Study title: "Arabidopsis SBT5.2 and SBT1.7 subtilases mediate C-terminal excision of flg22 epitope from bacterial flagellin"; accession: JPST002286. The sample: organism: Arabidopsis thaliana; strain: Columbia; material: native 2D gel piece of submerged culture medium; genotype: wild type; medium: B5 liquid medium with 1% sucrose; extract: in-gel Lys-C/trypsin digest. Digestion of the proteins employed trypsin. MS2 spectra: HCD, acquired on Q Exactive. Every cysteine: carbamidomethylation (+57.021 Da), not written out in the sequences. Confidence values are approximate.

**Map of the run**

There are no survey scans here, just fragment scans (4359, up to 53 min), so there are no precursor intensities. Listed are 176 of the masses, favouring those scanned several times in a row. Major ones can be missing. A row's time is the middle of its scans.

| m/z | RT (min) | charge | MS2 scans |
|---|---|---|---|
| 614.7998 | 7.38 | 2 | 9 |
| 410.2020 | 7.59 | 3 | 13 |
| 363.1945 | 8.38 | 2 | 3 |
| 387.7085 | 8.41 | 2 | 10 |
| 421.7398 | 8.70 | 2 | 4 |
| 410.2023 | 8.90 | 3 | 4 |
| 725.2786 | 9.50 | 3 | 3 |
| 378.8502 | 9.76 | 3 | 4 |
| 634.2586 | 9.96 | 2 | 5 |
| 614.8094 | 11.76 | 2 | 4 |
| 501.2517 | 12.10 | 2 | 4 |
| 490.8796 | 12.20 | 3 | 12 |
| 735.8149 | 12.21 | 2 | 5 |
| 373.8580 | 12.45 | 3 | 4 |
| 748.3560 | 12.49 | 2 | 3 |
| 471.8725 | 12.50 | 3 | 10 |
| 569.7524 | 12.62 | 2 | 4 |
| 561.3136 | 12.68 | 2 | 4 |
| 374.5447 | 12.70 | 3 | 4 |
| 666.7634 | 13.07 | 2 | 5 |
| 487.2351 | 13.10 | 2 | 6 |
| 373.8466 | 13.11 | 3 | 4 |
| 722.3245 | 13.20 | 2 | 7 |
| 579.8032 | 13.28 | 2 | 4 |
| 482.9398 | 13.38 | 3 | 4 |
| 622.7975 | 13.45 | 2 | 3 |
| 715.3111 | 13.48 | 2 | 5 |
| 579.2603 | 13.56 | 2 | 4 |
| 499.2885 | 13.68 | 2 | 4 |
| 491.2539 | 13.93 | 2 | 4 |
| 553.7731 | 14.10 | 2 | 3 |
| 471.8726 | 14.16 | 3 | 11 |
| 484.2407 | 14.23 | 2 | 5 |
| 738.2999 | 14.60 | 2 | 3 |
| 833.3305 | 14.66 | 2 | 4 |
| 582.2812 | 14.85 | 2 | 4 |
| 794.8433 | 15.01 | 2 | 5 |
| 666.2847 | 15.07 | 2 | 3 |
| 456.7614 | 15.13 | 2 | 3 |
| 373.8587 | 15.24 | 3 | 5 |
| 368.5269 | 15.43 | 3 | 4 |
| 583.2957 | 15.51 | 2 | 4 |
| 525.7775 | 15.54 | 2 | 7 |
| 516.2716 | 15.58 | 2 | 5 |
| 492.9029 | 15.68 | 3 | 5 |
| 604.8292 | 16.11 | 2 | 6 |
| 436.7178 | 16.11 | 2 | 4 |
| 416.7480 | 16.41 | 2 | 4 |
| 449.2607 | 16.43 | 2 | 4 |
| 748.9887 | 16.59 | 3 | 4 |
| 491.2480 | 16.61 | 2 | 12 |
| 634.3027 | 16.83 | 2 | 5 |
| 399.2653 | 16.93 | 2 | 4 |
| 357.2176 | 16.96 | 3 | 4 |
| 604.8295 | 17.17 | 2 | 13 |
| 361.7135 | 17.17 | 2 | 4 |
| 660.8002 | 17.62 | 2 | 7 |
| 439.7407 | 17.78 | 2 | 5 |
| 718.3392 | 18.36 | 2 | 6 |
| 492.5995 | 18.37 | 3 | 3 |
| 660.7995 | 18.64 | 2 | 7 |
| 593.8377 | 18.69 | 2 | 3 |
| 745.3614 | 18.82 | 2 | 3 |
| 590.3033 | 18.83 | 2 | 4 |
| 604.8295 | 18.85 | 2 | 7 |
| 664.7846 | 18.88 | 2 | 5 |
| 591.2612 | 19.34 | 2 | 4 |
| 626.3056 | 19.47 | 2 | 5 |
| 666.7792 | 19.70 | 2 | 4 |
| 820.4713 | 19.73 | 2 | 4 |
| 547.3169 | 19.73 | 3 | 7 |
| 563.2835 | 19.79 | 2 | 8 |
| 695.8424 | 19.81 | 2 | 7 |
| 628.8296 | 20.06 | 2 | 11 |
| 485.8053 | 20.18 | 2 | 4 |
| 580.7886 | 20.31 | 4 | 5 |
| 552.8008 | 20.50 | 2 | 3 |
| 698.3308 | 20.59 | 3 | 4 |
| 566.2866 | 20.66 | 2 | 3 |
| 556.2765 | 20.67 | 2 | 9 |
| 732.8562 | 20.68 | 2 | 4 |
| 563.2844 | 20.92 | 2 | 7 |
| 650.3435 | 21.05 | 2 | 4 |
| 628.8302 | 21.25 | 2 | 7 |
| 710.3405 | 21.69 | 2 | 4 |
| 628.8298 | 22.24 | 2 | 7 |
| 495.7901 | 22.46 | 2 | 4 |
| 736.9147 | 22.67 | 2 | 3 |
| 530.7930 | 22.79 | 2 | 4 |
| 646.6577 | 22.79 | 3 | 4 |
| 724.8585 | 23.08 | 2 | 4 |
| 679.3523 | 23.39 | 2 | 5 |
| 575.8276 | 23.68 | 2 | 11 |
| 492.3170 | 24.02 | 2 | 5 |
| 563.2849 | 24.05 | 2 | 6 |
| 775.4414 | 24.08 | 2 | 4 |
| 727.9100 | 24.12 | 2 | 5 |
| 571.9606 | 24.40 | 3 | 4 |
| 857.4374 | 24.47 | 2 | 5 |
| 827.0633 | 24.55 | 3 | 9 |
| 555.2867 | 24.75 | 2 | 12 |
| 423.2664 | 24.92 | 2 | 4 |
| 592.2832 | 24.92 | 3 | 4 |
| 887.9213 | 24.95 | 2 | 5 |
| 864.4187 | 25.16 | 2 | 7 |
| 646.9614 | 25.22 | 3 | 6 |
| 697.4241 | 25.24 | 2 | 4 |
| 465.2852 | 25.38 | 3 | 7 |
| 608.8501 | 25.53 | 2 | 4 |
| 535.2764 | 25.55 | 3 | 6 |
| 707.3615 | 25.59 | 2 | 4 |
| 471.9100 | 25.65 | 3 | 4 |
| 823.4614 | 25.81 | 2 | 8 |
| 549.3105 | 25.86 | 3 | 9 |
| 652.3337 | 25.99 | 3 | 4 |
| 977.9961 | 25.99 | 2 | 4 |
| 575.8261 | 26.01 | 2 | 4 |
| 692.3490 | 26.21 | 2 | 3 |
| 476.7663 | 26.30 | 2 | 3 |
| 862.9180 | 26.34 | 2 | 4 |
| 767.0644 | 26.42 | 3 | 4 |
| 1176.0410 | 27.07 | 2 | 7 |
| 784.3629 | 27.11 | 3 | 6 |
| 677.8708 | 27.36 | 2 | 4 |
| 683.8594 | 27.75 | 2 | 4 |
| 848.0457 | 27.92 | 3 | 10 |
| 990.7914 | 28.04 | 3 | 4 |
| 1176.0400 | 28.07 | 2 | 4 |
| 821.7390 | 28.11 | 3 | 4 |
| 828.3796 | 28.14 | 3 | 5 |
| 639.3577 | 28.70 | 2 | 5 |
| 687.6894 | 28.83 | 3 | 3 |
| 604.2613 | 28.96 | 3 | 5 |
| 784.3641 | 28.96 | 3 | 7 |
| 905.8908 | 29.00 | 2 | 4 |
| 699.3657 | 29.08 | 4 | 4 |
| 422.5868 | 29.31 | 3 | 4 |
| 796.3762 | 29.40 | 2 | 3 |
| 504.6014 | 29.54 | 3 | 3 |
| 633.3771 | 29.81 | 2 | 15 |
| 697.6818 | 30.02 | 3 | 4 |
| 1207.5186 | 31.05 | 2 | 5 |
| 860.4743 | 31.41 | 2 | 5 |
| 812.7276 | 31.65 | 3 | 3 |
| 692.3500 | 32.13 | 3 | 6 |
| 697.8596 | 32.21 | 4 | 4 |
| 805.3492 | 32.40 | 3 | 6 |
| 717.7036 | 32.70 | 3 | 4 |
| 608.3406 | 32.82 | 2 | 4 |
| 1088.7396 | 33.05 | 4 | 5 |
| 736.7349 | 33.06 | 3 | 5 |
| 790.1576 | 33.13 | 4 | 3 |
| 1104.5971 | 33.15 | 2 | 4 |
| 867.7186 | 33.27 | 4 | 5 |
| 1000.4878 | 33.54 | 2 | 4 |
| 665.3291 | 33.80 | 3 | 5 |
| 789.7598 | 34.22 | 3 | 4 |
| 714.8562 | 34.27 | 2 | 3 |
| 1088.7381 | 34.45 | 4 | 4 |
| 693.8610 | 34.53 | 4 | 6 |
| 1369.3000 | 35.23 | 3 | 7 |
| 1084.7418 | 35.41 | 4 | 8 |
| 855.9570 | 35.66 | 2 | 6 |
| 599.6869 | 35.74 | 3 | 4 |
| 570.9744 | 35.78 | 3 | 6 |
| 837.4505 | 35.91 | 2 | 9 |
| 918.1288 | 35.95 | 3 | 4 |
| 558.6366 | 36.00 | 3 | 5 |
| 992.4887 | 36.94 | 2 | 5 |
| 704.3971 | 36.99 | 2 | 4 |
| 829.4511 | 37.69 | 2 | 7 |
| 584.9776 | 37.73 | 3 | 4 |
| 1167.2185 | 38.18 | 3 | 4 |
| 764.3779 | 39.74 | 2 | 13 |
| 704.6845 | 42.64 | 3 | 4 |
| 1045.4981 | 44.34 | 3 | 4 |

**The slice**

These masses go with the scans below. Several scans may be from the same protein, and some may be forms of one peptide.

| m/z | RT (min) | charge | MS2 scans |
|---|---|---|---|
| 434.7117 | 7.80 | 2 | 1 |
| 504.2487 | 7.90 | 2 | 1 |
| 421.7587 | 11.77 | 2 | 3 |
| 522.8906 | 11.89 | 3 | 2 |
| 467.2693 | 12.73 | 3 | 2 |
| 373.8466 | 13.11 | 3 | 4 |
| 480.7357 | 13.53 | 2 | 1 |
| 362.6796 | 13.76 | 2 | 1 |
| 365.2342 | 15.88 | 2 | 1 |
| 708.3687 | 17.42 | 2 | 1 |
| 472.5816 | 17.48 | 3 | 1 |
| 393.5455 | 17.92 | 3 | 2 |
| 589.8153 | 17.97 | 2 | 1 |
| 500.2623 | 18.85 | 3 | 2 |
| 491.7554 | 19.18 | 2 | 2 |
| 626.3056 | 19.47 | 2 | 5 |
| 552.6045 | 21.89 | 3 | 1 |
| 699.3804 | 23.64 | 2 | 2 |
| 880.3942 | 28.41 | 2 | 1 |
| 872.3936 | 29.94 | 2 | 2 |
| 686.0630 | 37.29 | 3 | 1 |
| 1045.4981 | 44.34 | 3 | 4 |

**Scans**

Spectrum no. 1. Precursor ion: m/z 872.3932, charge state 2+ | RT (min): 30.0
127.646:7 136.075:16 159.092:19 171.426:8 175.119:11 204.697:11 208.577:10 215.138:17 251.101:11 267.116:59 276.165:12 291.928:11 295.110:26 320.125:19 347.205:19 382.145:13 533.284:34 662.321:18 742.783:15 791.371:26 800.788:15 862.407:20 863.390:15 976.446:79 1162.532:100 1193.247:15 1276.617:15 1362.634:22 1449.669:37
Peptide candidates:
  MYSSLWNAEEWATR [almost certain]
Annotated peaks: 136.075 Imm-Y, 159.092 Imm-W, 175.119 y1, 251.101 int YS, 267.116 a2, 276.165 y2, 295.110 b2, 347.205 y3, 382.145 b3, 533.284 y4, 662.321 y5, 791.371 y6, 862.407 y7, 863.390 parent-H2O²⁺, 976.446 y8, 1162.532 y9, 1362.634 y11, 1449.669 y12

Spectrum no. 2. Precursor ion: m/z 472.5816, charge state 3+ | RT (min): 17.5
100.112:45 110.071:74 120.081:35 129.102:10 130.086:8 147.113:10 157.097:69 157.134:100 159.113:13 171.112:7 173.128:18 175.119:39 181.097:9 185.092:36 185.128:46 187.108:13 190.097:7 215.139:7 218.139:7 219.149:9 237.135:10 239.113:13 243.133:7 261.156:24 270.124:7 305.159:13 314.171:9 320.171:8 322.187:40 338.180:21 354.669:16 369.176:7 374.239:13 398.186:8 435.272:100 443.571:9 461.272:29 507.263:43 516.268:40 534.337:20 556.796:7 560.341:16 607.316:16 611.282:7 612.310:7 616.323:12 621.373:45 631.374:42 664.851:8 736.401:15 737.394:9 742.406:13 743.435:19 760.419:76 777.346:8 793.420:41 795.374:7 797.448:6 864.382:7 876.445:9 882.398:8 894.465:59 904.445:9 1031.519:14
Peptide candidates:
  SPTVHTGDSVIFR [almost certain]
Annotated peaks: 110.071 Imm-H, 120.081 Imm-F, 157.097 a2, 159.113 int SV-CO, 175.119 y1, 185.092 b2, 187.108 int SV, 218.139 y3²⁺, 237.135 int VH, 239.113 int HT, 305.159 y2-NH3, 320.171 int TVH-H2O, 322.187 y2, 338.180 int TVH, 398.186 b8²⁺, 435.272 y3, 443.571 y12³⁺, 507.263 y9-H2O²⁺, 516.268 y9²⁺, 534.337 y4, 556.796 y10-H2O²⁺, 607.316 y11-H2O²⁺, 612.310 b12-H2O²⁺, 616.323 y11²⁺, 621.373 y5, 664.851 y12²⁺, 736.401 y6, 777.346 b8-H2O, 793.420 y7, 795.374 b8, 864.382 b9-H2O, 882.398 b9, 894.465 y8, 1031.519 y9
Apparently also in the isolation window: ALEAVSLGGK/2 at m/z 472.78, with 147.113 y1, 185.128 b2, 261.156 y3, 314.171 b3, 374.239 y4, 461.272 y5, 560.341 y6, 631.374 y7, 760.419 y8

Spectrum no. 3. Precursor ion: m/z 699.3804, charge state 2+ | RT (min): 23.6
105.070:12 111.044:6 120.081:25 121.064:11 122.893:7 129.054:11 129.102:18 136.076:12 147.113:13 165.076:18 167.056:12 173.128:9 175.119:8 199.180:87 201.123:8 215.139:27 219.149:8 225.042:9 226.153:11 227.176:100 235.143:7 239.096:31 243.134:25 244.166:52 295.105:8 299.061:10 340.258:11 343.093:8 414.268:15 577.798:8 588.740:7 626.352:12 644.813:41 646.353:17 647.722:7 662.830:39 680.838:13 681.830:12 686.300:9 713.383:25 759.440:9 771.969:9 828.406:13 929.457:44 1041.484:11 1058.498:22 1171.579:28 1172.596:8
Peptide candidates:
  LLLETDSPDGLPK [almost certain]
Annotated peaks: 129.102 y1-H2O, 147.113 y1, 199.180 a2, 215.139 int LE-CO, 226.153 y2-H2O, 227.176 b2, 243.134 int LE, 244.166 y2, 340.258 b3, 414.268 y4, 626.352 y6, 713.383 y7, 828.406 y8, 929.457 y9, 1041.484 y10-NH3, 1058.498 y10, 1171.579 y11

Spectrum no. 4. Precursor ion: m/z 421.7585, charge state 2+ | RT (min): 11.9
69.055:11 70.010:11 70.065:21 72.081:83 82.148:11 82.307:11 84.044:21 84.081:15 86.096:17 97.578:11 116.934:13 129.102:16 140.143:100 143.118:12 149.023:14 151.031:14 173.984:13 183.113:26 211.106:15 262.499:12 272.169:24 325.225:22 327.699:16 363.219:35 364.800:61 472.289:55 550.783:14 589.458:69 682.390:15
Peptide candidates:
  KEILSPR [highly likely]
Annotated peaks: 70.065 Imm-P, 84.044 Imm-E-H2O, 84.081 Imm-K-NH3, 86.096 Imm-L/I, 272.169 y2, 472.289 y4

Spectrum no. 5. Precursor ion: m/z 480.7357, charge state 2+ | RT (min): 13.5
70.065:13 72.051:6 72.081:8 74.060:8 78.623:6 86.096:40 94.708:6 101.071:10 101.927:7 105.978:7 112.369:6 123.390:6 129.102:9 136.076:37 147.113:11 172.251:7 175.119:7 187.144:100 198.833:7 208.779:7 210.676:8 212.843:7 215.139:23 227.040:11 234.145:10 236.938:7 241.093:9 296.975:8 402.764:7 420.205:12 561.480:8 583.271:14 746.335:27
Peptide candidates:
  TLYYGESK [almost certain]
Annotated peaks: 74.060 a1, 86.096 Imm-L/I, 129.102 y1-H2O, 136.076 Imm-Y, 147.113 y1, 187.144 a2, 215.139 b2, 234.145 y2, 420.205 y4, 583.271 y5, 746.335 y6

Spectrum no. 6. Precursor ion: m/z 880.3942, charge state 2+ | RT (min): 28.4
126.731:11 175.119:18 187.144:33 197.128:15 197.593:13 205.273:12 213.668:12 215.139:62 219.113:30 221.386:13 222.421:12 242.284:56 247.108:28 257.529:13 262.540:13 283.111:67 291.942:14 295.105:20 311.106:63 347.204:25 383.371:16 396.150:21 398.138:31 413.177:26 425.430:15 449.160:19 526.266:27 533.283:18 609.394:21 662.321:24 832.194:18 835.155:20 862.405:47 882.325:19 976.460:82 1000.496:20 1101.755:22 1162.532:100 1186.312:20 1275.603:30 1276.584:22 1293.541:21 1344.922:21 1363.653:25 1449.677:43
Compared with scan 1, the neutral mass is about 16.00 Da heavier. The peaks in common include scan 1's y1, y3, y4, y5, y7, y9 and y12. Moved by the same mass: scan 1's b2 to 311.106, b3 to 398.138.
Peptide candidates:
  M(ox)YSSLWNAEEWATR [almost certain]
Annotated peaks: 175.119 y1, 247.108 b2-CH4SO, 283.111 a2, 311.106 b2, 347.204 y3, 398.138 b3, 533.283 y4, 662.321 y5, 862.405 y7, 1162.532 y9, 1275.603 y10, 1449.677 y12

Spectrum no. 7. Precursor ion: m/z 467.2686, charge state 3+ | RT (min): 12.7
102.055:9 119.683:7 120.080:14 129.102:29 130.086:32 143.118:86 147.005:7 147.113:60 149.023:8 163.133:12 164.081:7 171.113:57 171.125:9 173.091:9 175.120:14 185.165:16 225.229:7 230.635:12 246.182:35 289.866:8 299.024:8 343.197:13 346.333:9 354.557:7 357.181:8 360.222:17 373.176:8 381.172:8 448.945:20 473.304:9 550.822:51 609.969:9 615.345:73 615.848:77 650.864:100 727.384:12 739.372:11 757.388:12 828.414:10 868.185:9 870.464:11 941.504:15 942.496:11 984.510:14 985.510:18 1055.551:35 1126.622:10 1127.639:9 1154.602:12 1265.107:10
Peptide candidates:
  VAEARPTTTLNVK [almost certain]
Annotated peaks: 102.055 Imm-E, 129.102 y1-H2O, 130.086 y1-NH3, 143.118 a2, 147.113 y1, 171.113 b2, 246.182 y2, 343.197 y3-NH3, 360.222 y3, 473.304 y4, 550.822 y10²⁺, 615.345 y11²⁺, 615.848 y11²⁺+i, 650.864 y12²⁺, 1126.622 a11, 1154.602 b11

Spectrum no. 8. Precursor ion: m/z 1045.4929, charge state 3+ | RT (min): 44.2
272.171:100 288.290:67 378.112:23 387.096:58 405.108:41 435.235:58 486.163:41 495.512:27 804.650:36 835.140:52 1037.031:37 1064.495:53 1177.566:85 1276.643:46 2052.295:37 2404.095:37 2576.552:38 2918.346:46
Peptide candidates:
  ECDVYGTVDFIFGNAAVVLQNCNLYPR [about even]
Annotated peaks: 272.171 y2, 387.096 b3-H2O, 405.108 b3, 435.235 y3, 486.163 b4-H2O, 1064.495 y8, 1177.566 y9, 1276.643 y10

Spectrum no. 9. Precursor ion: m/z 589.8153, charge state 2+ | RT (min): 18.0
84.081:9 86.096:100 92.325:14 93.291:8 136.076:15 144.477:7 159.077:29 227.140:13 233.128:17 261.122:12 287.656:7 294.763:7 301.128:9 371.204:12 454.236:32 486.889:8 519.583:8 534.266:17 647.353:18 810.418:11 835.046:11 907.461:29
Peptide candidates:
  TGLPYIYHSK [almost certain]
Annotated peaks: 84.081 Imm-K-NH3, 86.096 Imm-L/I, 136.076 Imm-Y, 159.077 b2, 233.128 int PY-CO, 261.122 int PY, 301.128 int YH, 371.204 y3, 454.236 y7²⁺, 534.266 y4, 647.353 y5, 810.418 y6, 907.461 y7

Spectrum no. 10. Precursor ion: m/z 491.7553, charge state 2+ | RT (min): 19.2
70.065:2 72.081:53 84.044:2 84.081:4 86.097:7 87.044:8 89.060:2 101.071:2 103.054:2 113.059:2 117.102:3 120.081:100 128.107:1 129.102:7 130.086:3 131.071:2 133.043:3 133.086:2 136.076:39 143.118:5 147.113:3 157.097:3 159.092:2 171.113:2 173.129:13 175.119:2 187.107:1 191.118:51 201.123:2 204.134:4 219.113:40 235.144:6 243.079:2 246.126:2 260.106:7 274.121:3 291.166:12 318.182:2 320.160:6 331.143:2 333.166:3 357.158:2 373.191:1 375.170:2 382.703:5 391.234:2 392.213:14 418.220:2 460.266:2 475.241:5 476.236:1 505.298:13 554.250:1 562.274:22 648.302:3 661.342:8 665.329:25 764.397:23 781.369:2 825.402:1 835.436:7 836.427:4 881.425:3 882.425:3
Peptide candidates:
  FAVCLTSGK [almost certain]
Annotated peaks: 72.081 Imm-V, 84.081 Imm-K-NH3, 86.097 Imm-L/I, 120.081 Imm-F, 129.102 y1-H2O, 130.086 y1-NH3, 133.043 Imm-C(cam), 143.118 int AV-CO, 147.113 y1, 171.113 int AV, 187.107 y2-NH3, 191.118 a2, 204.134 y2, 219.113 b2, 246.126 int CL-CO, 260.106 int VC, 274.121 int CL, 291.166 y3, 318.182 b3, 331.143 int AVC, 333.166 y6²⁺, 357.158 int CLT-H2O, 373.191 int VCL, 375.170 int CLT, 382.703 y7²⁺, 392.213 y4, 418.220 y8²⁺, 505.298 y5, 648.302 y6-NH3, 665.329 y6, 764.397 y7, 835.436 y8

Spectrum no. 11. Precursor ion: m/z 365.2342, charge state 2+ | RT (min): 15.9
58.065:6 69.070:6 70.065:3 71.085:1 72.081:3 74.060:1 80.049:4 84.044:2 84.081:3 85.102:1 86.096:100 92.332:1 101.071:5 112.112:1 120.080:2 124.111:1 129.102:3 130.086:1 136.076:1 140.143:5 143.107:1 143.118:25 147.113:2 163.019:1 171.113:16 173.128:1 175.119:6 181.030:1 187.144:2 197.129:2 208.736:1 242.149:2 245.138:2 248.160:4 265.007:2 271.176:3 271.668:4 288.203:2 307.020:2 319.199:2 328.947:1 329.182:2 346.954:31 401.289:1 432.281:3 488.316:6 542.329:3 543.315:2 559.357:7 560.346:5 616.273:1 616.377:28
Peptide candidates:
  IGASLIR [more likely than not]
  LGASILR [less likely]
The I/L forms fit the peaks equally well.
Annotated peaks (first sequence): 86.096 Imm-L/I, 143.118 a2, 171.113 b2, 175.119 y1, 242.149 b3, 271.176 y2-NH3, 271.668 y5-NH3²⁺, 288.203 y2, 329.182 b4, 401.289 y3, 488.316 y4, 542.329 y5-NH3, 559.357 y5, 616.377 y6

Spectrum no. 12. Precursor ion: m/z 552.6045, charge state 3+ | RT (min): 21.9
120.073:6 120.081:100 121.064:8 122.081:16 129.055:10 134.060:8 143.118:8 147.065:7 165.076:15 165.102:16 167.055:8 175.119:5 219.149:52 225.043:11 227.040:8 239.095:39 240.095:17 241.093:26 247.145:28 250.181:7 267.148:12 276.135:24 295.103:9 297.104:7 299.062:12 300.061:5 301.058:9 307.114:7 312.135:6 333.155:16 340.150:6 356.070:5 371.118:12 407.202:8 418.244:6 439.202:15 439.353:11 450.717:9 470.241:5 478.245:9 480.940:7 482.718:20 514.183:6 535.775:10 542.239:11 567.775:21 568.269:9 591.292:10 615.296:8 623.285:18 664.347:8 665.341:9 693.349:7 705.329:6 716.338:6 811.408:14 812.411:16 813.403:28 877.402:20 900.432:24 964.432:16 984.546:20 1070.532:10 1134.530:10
Peptide candidates:
  VFFQGISPTHYM(ox)GR [almost certain]
Annotated peaks: 120.081 Imm-F, 175.119 y1, 219.149 a2, 247.145 b2, 333.155 int FQG, 340.150 y5²⁺, 407.202 y7-CH4SO²⁺, 439.202 y7²⁺, 450.717 y8-CH4SO²⁺, 482.718 y8²⁺, 535.775 y10-CH4SO²⁺, 542.239 y4, 567.775 y10²⁺, 615.296 y5-CH4SO, 623.285 y11-NH3²⁺, 705.329 y12²⁺, 813.403 y7-CH4SO, 877.402 y7, 900.432 y8-CH4SO, 964.432 y8, 1070.532 y10-CH4SO, 1134.530 y10

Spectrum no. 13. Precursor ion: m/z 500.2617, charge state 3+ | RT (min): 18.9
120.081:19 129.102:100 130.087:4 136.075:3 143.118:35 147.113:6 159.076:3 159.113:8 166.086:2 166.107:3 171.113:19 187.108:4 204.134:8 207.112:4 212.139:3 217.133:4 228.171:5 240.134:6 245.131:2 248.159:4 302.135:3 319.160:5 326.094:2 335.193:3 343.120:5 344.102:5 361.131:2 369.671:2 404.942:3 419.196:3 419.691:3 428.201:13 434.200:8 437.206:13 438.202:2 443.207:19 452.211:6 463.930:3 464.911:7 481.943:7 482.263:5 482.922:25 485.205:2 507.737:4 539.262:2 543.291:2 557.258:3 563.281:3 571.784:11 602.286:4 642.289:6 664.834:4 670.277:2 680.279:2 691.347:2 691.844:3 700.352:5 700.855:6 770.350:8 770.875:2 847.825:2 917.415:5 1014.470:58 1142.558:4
Peptide candidates:
  VASVKPFGACFSTK [almost certain]
Annotated peaks: 120.081 Imm-F, 129.102 y1-H2O, 130.087 y1-NH3, 143.118 a2, 147.113 y1, 159.076 int AS, 159.113 int SV-CO, 171.113 b2, 187.108 int SV, 228.171 int VK, 240.134 b3-H2O, 248.159 y2, 335.193 y3, 482.263 y4, 507.737 y9²⁺, 571.784 y10²⁺, 642.289 y5, 664.834 y12²⁺, 680.279 int PFGACF, 691.347 y13-H2O²⁺, 691.844 y13-NH3²⁺, 700.352 y13²⁺, 700.855 y13²⁺+i, 770.350 y7, 917.415 y8, 1014.470 y9, 1142.558 y10

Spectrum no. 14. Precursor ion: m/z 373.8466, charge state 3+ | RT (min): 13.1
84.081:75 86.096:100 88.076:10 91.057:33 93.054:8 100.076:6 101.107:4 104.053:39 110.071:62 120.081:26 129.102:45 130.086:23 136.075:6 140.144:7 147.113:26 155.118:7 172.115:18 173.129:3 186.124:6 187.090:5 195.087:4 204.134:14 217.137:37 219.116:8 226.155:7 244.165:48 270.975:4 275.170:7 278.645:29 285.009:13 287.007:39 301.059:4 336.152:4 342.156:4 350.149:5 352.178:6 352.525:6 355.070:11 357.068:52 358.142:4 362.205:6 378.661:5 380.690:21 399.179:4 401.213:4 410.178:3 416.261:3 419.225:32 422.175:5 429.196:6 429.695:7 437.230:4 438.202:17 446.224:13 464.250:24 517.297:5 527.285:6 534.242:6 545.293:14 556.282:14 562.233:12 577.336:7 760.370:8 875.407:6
Peptide candidates: unidentified
Seems to contain ions of: M(ox)VIGFHGSAGK/3 at m/z 373.86, with 147.113 y1, 204.134 y2, 275.170 y3, 362.205 y4, 419.225 y5, 556.282 y6, 760.370 y8

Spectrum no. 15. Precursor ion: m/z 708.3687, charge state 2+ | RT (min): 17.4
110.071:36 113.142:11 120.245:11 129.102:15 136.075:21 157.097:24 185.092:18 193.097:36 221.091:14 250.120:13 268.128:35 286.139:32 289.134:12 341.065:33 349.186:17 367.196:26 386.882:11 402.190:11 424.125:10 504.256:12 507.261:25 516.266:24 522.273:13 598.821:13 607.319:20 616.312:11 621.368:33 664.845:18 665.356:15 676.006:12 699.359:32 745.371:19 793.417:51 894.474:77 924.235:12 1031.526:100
Same neutral mass as scan 2, in a different charge state and at about the same time. Shared peaks include that scan's b2, y5, y7, y8, y9, y9²⁺ and y12²⁺.
Peptide candidates:
  SPTVHTGDSVIFR [almost certain]
Annotated peaks: 110.071 Imm-H, 157.097 a2, 185.092 b2, 268.128 b3-H2O, 286.139 b3, 367.196 b4-H2O, 504.256 b5-H2O, 507.261 y9-H2O²⁺, 516.266 y9²⁺, 522.273 b5, 607.319 y11-H2O²⁺, 621.368 y5, 664.845 y12²⁺, 699.359 parent-H2O²⁺, 793.417 y7, 894.474 y8, 1031.526 y9

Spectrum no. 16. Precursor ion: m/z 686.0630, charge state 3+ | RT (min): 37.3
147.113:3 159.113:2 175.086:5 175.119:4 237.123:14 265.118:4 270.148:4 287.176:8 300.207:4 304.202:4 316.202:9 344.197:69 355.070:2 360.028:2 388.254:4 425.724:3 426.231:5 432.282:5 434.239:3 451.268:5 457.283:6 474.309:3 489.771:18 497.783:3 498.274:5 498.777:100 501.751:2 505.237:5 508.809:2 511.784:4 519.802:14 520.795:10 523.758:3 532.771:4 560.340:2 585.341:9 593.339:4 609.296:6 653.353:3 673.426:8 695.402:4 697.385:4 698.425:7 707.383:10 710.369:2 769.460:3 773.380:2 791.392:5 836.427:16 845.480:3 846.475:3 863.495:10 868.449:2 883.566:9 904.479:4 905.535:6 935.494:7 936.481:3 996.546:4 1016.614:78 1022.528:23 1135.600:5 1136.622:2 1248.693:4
Peptide candidates: no reliable match
Seems to contain ions of: TYTSLSGVLISVENAAYLR/3 at m/z 686.37, with 175.119 y1, 265.118 b2, 451.268 y3, 593.339 y5, 707.383 y6, 836.427 y7, 935.494 y8, 1022.528 y9, 1248.693 y11

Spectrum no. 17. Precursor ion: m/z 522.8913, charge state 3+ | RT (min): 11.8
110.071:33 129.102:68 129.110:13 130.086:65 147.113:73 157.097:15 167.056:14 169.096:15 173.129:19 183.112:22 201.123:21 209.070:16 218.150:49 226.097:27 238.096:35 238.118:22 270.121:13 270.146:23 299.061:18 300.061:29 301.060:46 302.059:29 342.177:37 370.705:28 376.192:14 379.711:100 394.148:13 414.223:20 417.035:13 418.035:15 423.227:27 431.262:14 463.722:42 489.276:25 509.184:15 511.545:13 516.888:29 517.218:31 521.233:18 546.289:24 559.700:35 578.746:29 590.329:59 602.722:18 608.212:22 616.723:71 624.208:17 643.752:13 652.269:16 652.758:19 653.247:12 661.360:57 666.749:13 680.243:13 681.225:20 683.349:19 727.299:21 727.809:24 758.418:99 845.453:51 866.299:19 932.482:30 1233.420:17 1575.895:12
Peptide candidates: no reliable match
Seems to contain ions of: LSSPATLNSR/2 at m/z 523.29, with 201.123 b2, 376.192 y3, 489.276 y4, 590.329 y5, 661.360 y6, 758.418 y7, 845.453 y8, 932.482 y9

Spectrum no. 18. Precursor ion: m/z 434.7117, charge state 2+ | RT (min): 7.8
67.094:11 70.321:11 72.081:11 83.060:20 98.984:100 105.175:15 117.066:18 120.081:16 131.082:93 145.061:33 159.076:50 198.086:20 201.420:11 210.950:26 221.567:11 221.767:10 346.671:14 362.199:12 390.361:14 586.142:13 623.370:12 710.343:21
Peptide candidates:
  ASGSGFQSK [highly likely]
Annotated peaks: 117.066 int SG-CO, 120.081 Imm-F, 131.082 a2, 145.061 int SG, 159.076 b2, 198.086 b3-H2O, 346.671 y7-H2O²⁺, 362.199 y3, 710.343 y7

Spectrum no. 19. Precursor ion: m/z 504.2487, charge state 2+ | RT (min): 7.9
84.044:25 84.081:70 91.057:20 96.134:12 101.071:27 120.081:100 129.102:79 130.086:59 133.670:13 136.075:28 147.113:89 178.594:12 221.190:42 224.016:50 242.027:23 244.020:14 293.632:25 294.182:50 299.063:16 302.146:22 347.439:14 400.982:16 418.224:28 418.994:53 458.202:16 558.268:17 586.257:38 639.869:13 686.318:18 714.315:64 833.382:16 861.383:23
Peptide candidates:
  GDREQQFK [almost certain]
Annotated peaks: 84.044 Imm-E-H2O, 84.081 Imm-K-NH3, 101.071 Imm-Q, 120.081 Imm-F, 129.102 y1-H2O, 130.086 y1-NH3, 147.113 y1, 293.632 b5²⁺, 294.182 y2, 418.224 y6²⁺, 458.202 b4, 586.257 b5, 686.318 a6, 714.315 b6, 861.383 b7

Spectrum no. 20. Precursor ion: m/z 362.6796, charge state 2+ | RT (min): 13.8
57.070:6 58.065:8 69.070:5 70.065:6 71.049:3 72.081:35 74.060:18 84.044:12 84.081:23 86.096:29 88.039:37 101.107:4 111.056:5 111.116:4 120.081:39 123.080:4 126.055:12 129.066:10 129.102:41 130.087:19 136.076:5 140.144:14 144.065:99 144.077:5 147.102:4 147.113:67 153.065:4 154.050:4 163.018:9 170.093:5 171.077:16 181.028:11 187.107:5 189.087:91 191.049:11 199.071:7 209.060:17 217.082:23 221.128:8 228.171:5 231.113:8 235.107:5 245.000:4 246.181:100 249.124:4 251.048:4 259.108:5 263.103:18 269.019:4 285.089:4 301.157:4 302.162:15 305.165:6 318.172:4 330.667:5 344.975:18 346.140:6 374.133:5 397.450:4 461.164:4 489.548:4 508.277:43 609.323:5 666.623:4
Peptide candidates: no peptide assigned

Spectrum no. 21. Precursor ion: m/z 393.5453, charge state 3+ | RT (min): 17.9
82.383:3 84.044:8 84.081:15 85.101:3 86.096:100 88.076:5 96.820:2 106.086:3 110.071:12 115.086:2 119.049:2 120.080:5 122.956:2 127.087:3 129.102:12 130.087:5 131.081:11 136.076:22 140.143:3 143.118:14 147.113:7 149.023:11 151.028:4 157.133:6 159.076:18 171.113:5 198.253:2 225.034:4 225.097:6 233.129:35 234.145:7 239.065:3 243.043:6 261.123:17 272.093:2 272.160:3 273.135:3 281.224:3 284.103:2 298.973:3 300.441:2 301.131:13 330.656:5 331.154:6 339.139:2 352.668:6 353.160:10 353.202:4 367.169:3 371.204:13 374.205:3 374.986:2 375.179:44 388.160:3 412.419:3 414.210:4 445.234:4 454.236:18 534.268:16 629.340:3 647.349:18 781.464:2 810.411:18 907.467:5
Same neutral mass as scan 9, in a different charge state and at about the same time. The peaks in common include scan 9's b2, y3, y4, y5, y6, y7 and y7²⁺.
Peptide candidates:
  TGLPYIYHSK [almost certain]
Annotated peaks: 84.081 Imm-K-NH3, 86.096 Imm-L/I, 110.071 Imm-H, 129.102 y1-H2O, 130.087 y1-NH3, 131.081 a2, 136.076 Imm-Y, 143.118 int GL-CO, 147.113 y1, 159.076 b2, 171.113 int GL, 225.097 int HS, 233.129 int PY-CO, 234.145 y2, 261.123 int PY, 272.160 b3, 273.135 int YH-CO, 301.131 int YH, 371.204 y3, 374.205 int LPY, 388.160 int YHS, 445.234 y7-H2O²⁺, 454.236 y7²⁺, 534.268 y4, 629.340 y5-H2O, 647.349 y5, 810.411 y6, 907.467 y7

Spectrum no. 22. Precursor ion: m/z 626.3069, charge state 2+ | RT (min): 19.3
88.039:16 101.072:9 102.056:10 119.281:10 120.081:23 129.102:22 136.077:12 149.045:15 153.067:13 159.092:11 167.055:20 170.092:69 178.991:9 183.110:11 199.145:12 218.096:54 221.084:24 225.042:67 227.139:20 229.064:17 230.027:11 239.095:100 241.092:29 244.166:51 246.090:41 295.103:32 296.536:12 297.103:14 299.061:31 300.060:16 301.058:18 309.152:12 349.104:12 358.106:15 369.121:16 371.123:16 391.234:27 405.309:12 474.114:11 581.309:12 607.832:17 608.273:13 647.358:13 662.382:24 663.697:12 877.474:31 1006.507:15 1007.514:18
Peptide candidates:
  NMESQGTLFPK [almost certain]
Annotated peaks: 101.072 Imm-Q, 102.056 Imm-E, 120.081 Imm-F, 129.102 y1-H2O, 218.096 a2, 227.139 y2-NH3, 229.064 b2-NH3, 244.166 y2, 246.090 b2, 358.106 b3-NH3, 391.234 y3, 662.382 y6, 877.474 y8, 1006.507 y9, 1007.514 y9+i

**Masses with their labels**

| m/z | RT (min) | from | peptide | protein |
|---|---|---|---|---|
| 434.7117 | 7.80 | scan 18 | ASGSGFQSK | XTH23 |
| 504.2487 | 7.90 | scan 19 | GDREQQFK | XTH23 |
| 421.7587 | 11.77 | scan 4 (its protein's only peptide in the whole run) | KEILSPR | Potassium transporter (A0A1U7VQG0) (rests on one peptide) |
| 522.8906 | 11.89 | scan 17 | unknown | - |
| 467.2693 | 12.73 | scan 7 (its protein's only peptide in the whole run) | VAEARPTTTLNVK | DIR1 (rests on one peptide) |
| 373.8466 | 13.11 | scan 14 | unknown | - |
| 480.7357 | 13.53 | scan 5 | TLYYGESK | PME51 |
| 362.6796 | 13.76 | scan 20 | unknown | - |
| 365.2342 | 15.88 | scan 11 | IGASLIR (I or L uncertain) | PER53 |
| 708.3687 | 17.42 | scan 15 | SPTVHTGDSVIFR | hypothetical protein (A0A7G2DWB4) |
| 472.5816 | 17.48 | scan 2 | SPTVHTGDSVIFR | hypothetical protein (A0A7G2DWB4) |
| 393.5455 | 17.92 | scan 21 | TGLPYIYHSK | RGP2 (or a close relative) |
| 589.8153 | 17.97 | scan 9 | TGLPYIYHSK | RGP2 (or a close relative) |
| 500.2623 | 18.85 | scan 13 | VASVKPFGACFSTK | hypothetical protein (A0A7G2DS41) |
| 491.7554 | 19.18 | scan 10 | FAVCLTSGK | hypothetical protein (A0A7G2DS41) |
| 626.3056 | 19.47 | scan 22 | NMESQGTLFPK | XTH23 |
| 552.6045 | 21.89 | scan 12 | VFFQGISPTHYM(ox)GR | TBL37 |
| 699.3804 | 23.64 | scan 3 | LLLETDSPDGLPK | T21P5.8 protein (Q9SRQ4) |
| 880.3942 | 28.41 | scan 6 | M(ox)YSSLWNAEEWATR | XTH23 |
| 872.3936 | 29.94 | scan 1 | MYSSLWNAEEWATR | XTH23 |
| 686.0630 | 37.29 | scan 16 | unknown | - |
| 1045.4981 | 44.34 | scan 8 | ECDVYGTVDFIFGNAAVVLQNCNLYPR (uncertain) | PME20, if the peptide is right |

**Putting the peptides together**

- Scans 1, 6, 18, 19 and 22: 4 peptides of Probable xyloglucan endotransglucosylase/hydrolase protein 23 (XTH23, Q38910, Arabidopsis thaliana). These scans cover residues 55-63, 126-133, 168-178 and 184-197 of its 286 residues.
- Scans 10 and 13: 2 peptides of hypothetical protein (AT9943_LOCUS200, A0A7G2DS41, Arabidopsis thaliana). These scans cover residues 200-208 and 321-334 of its 433 residues.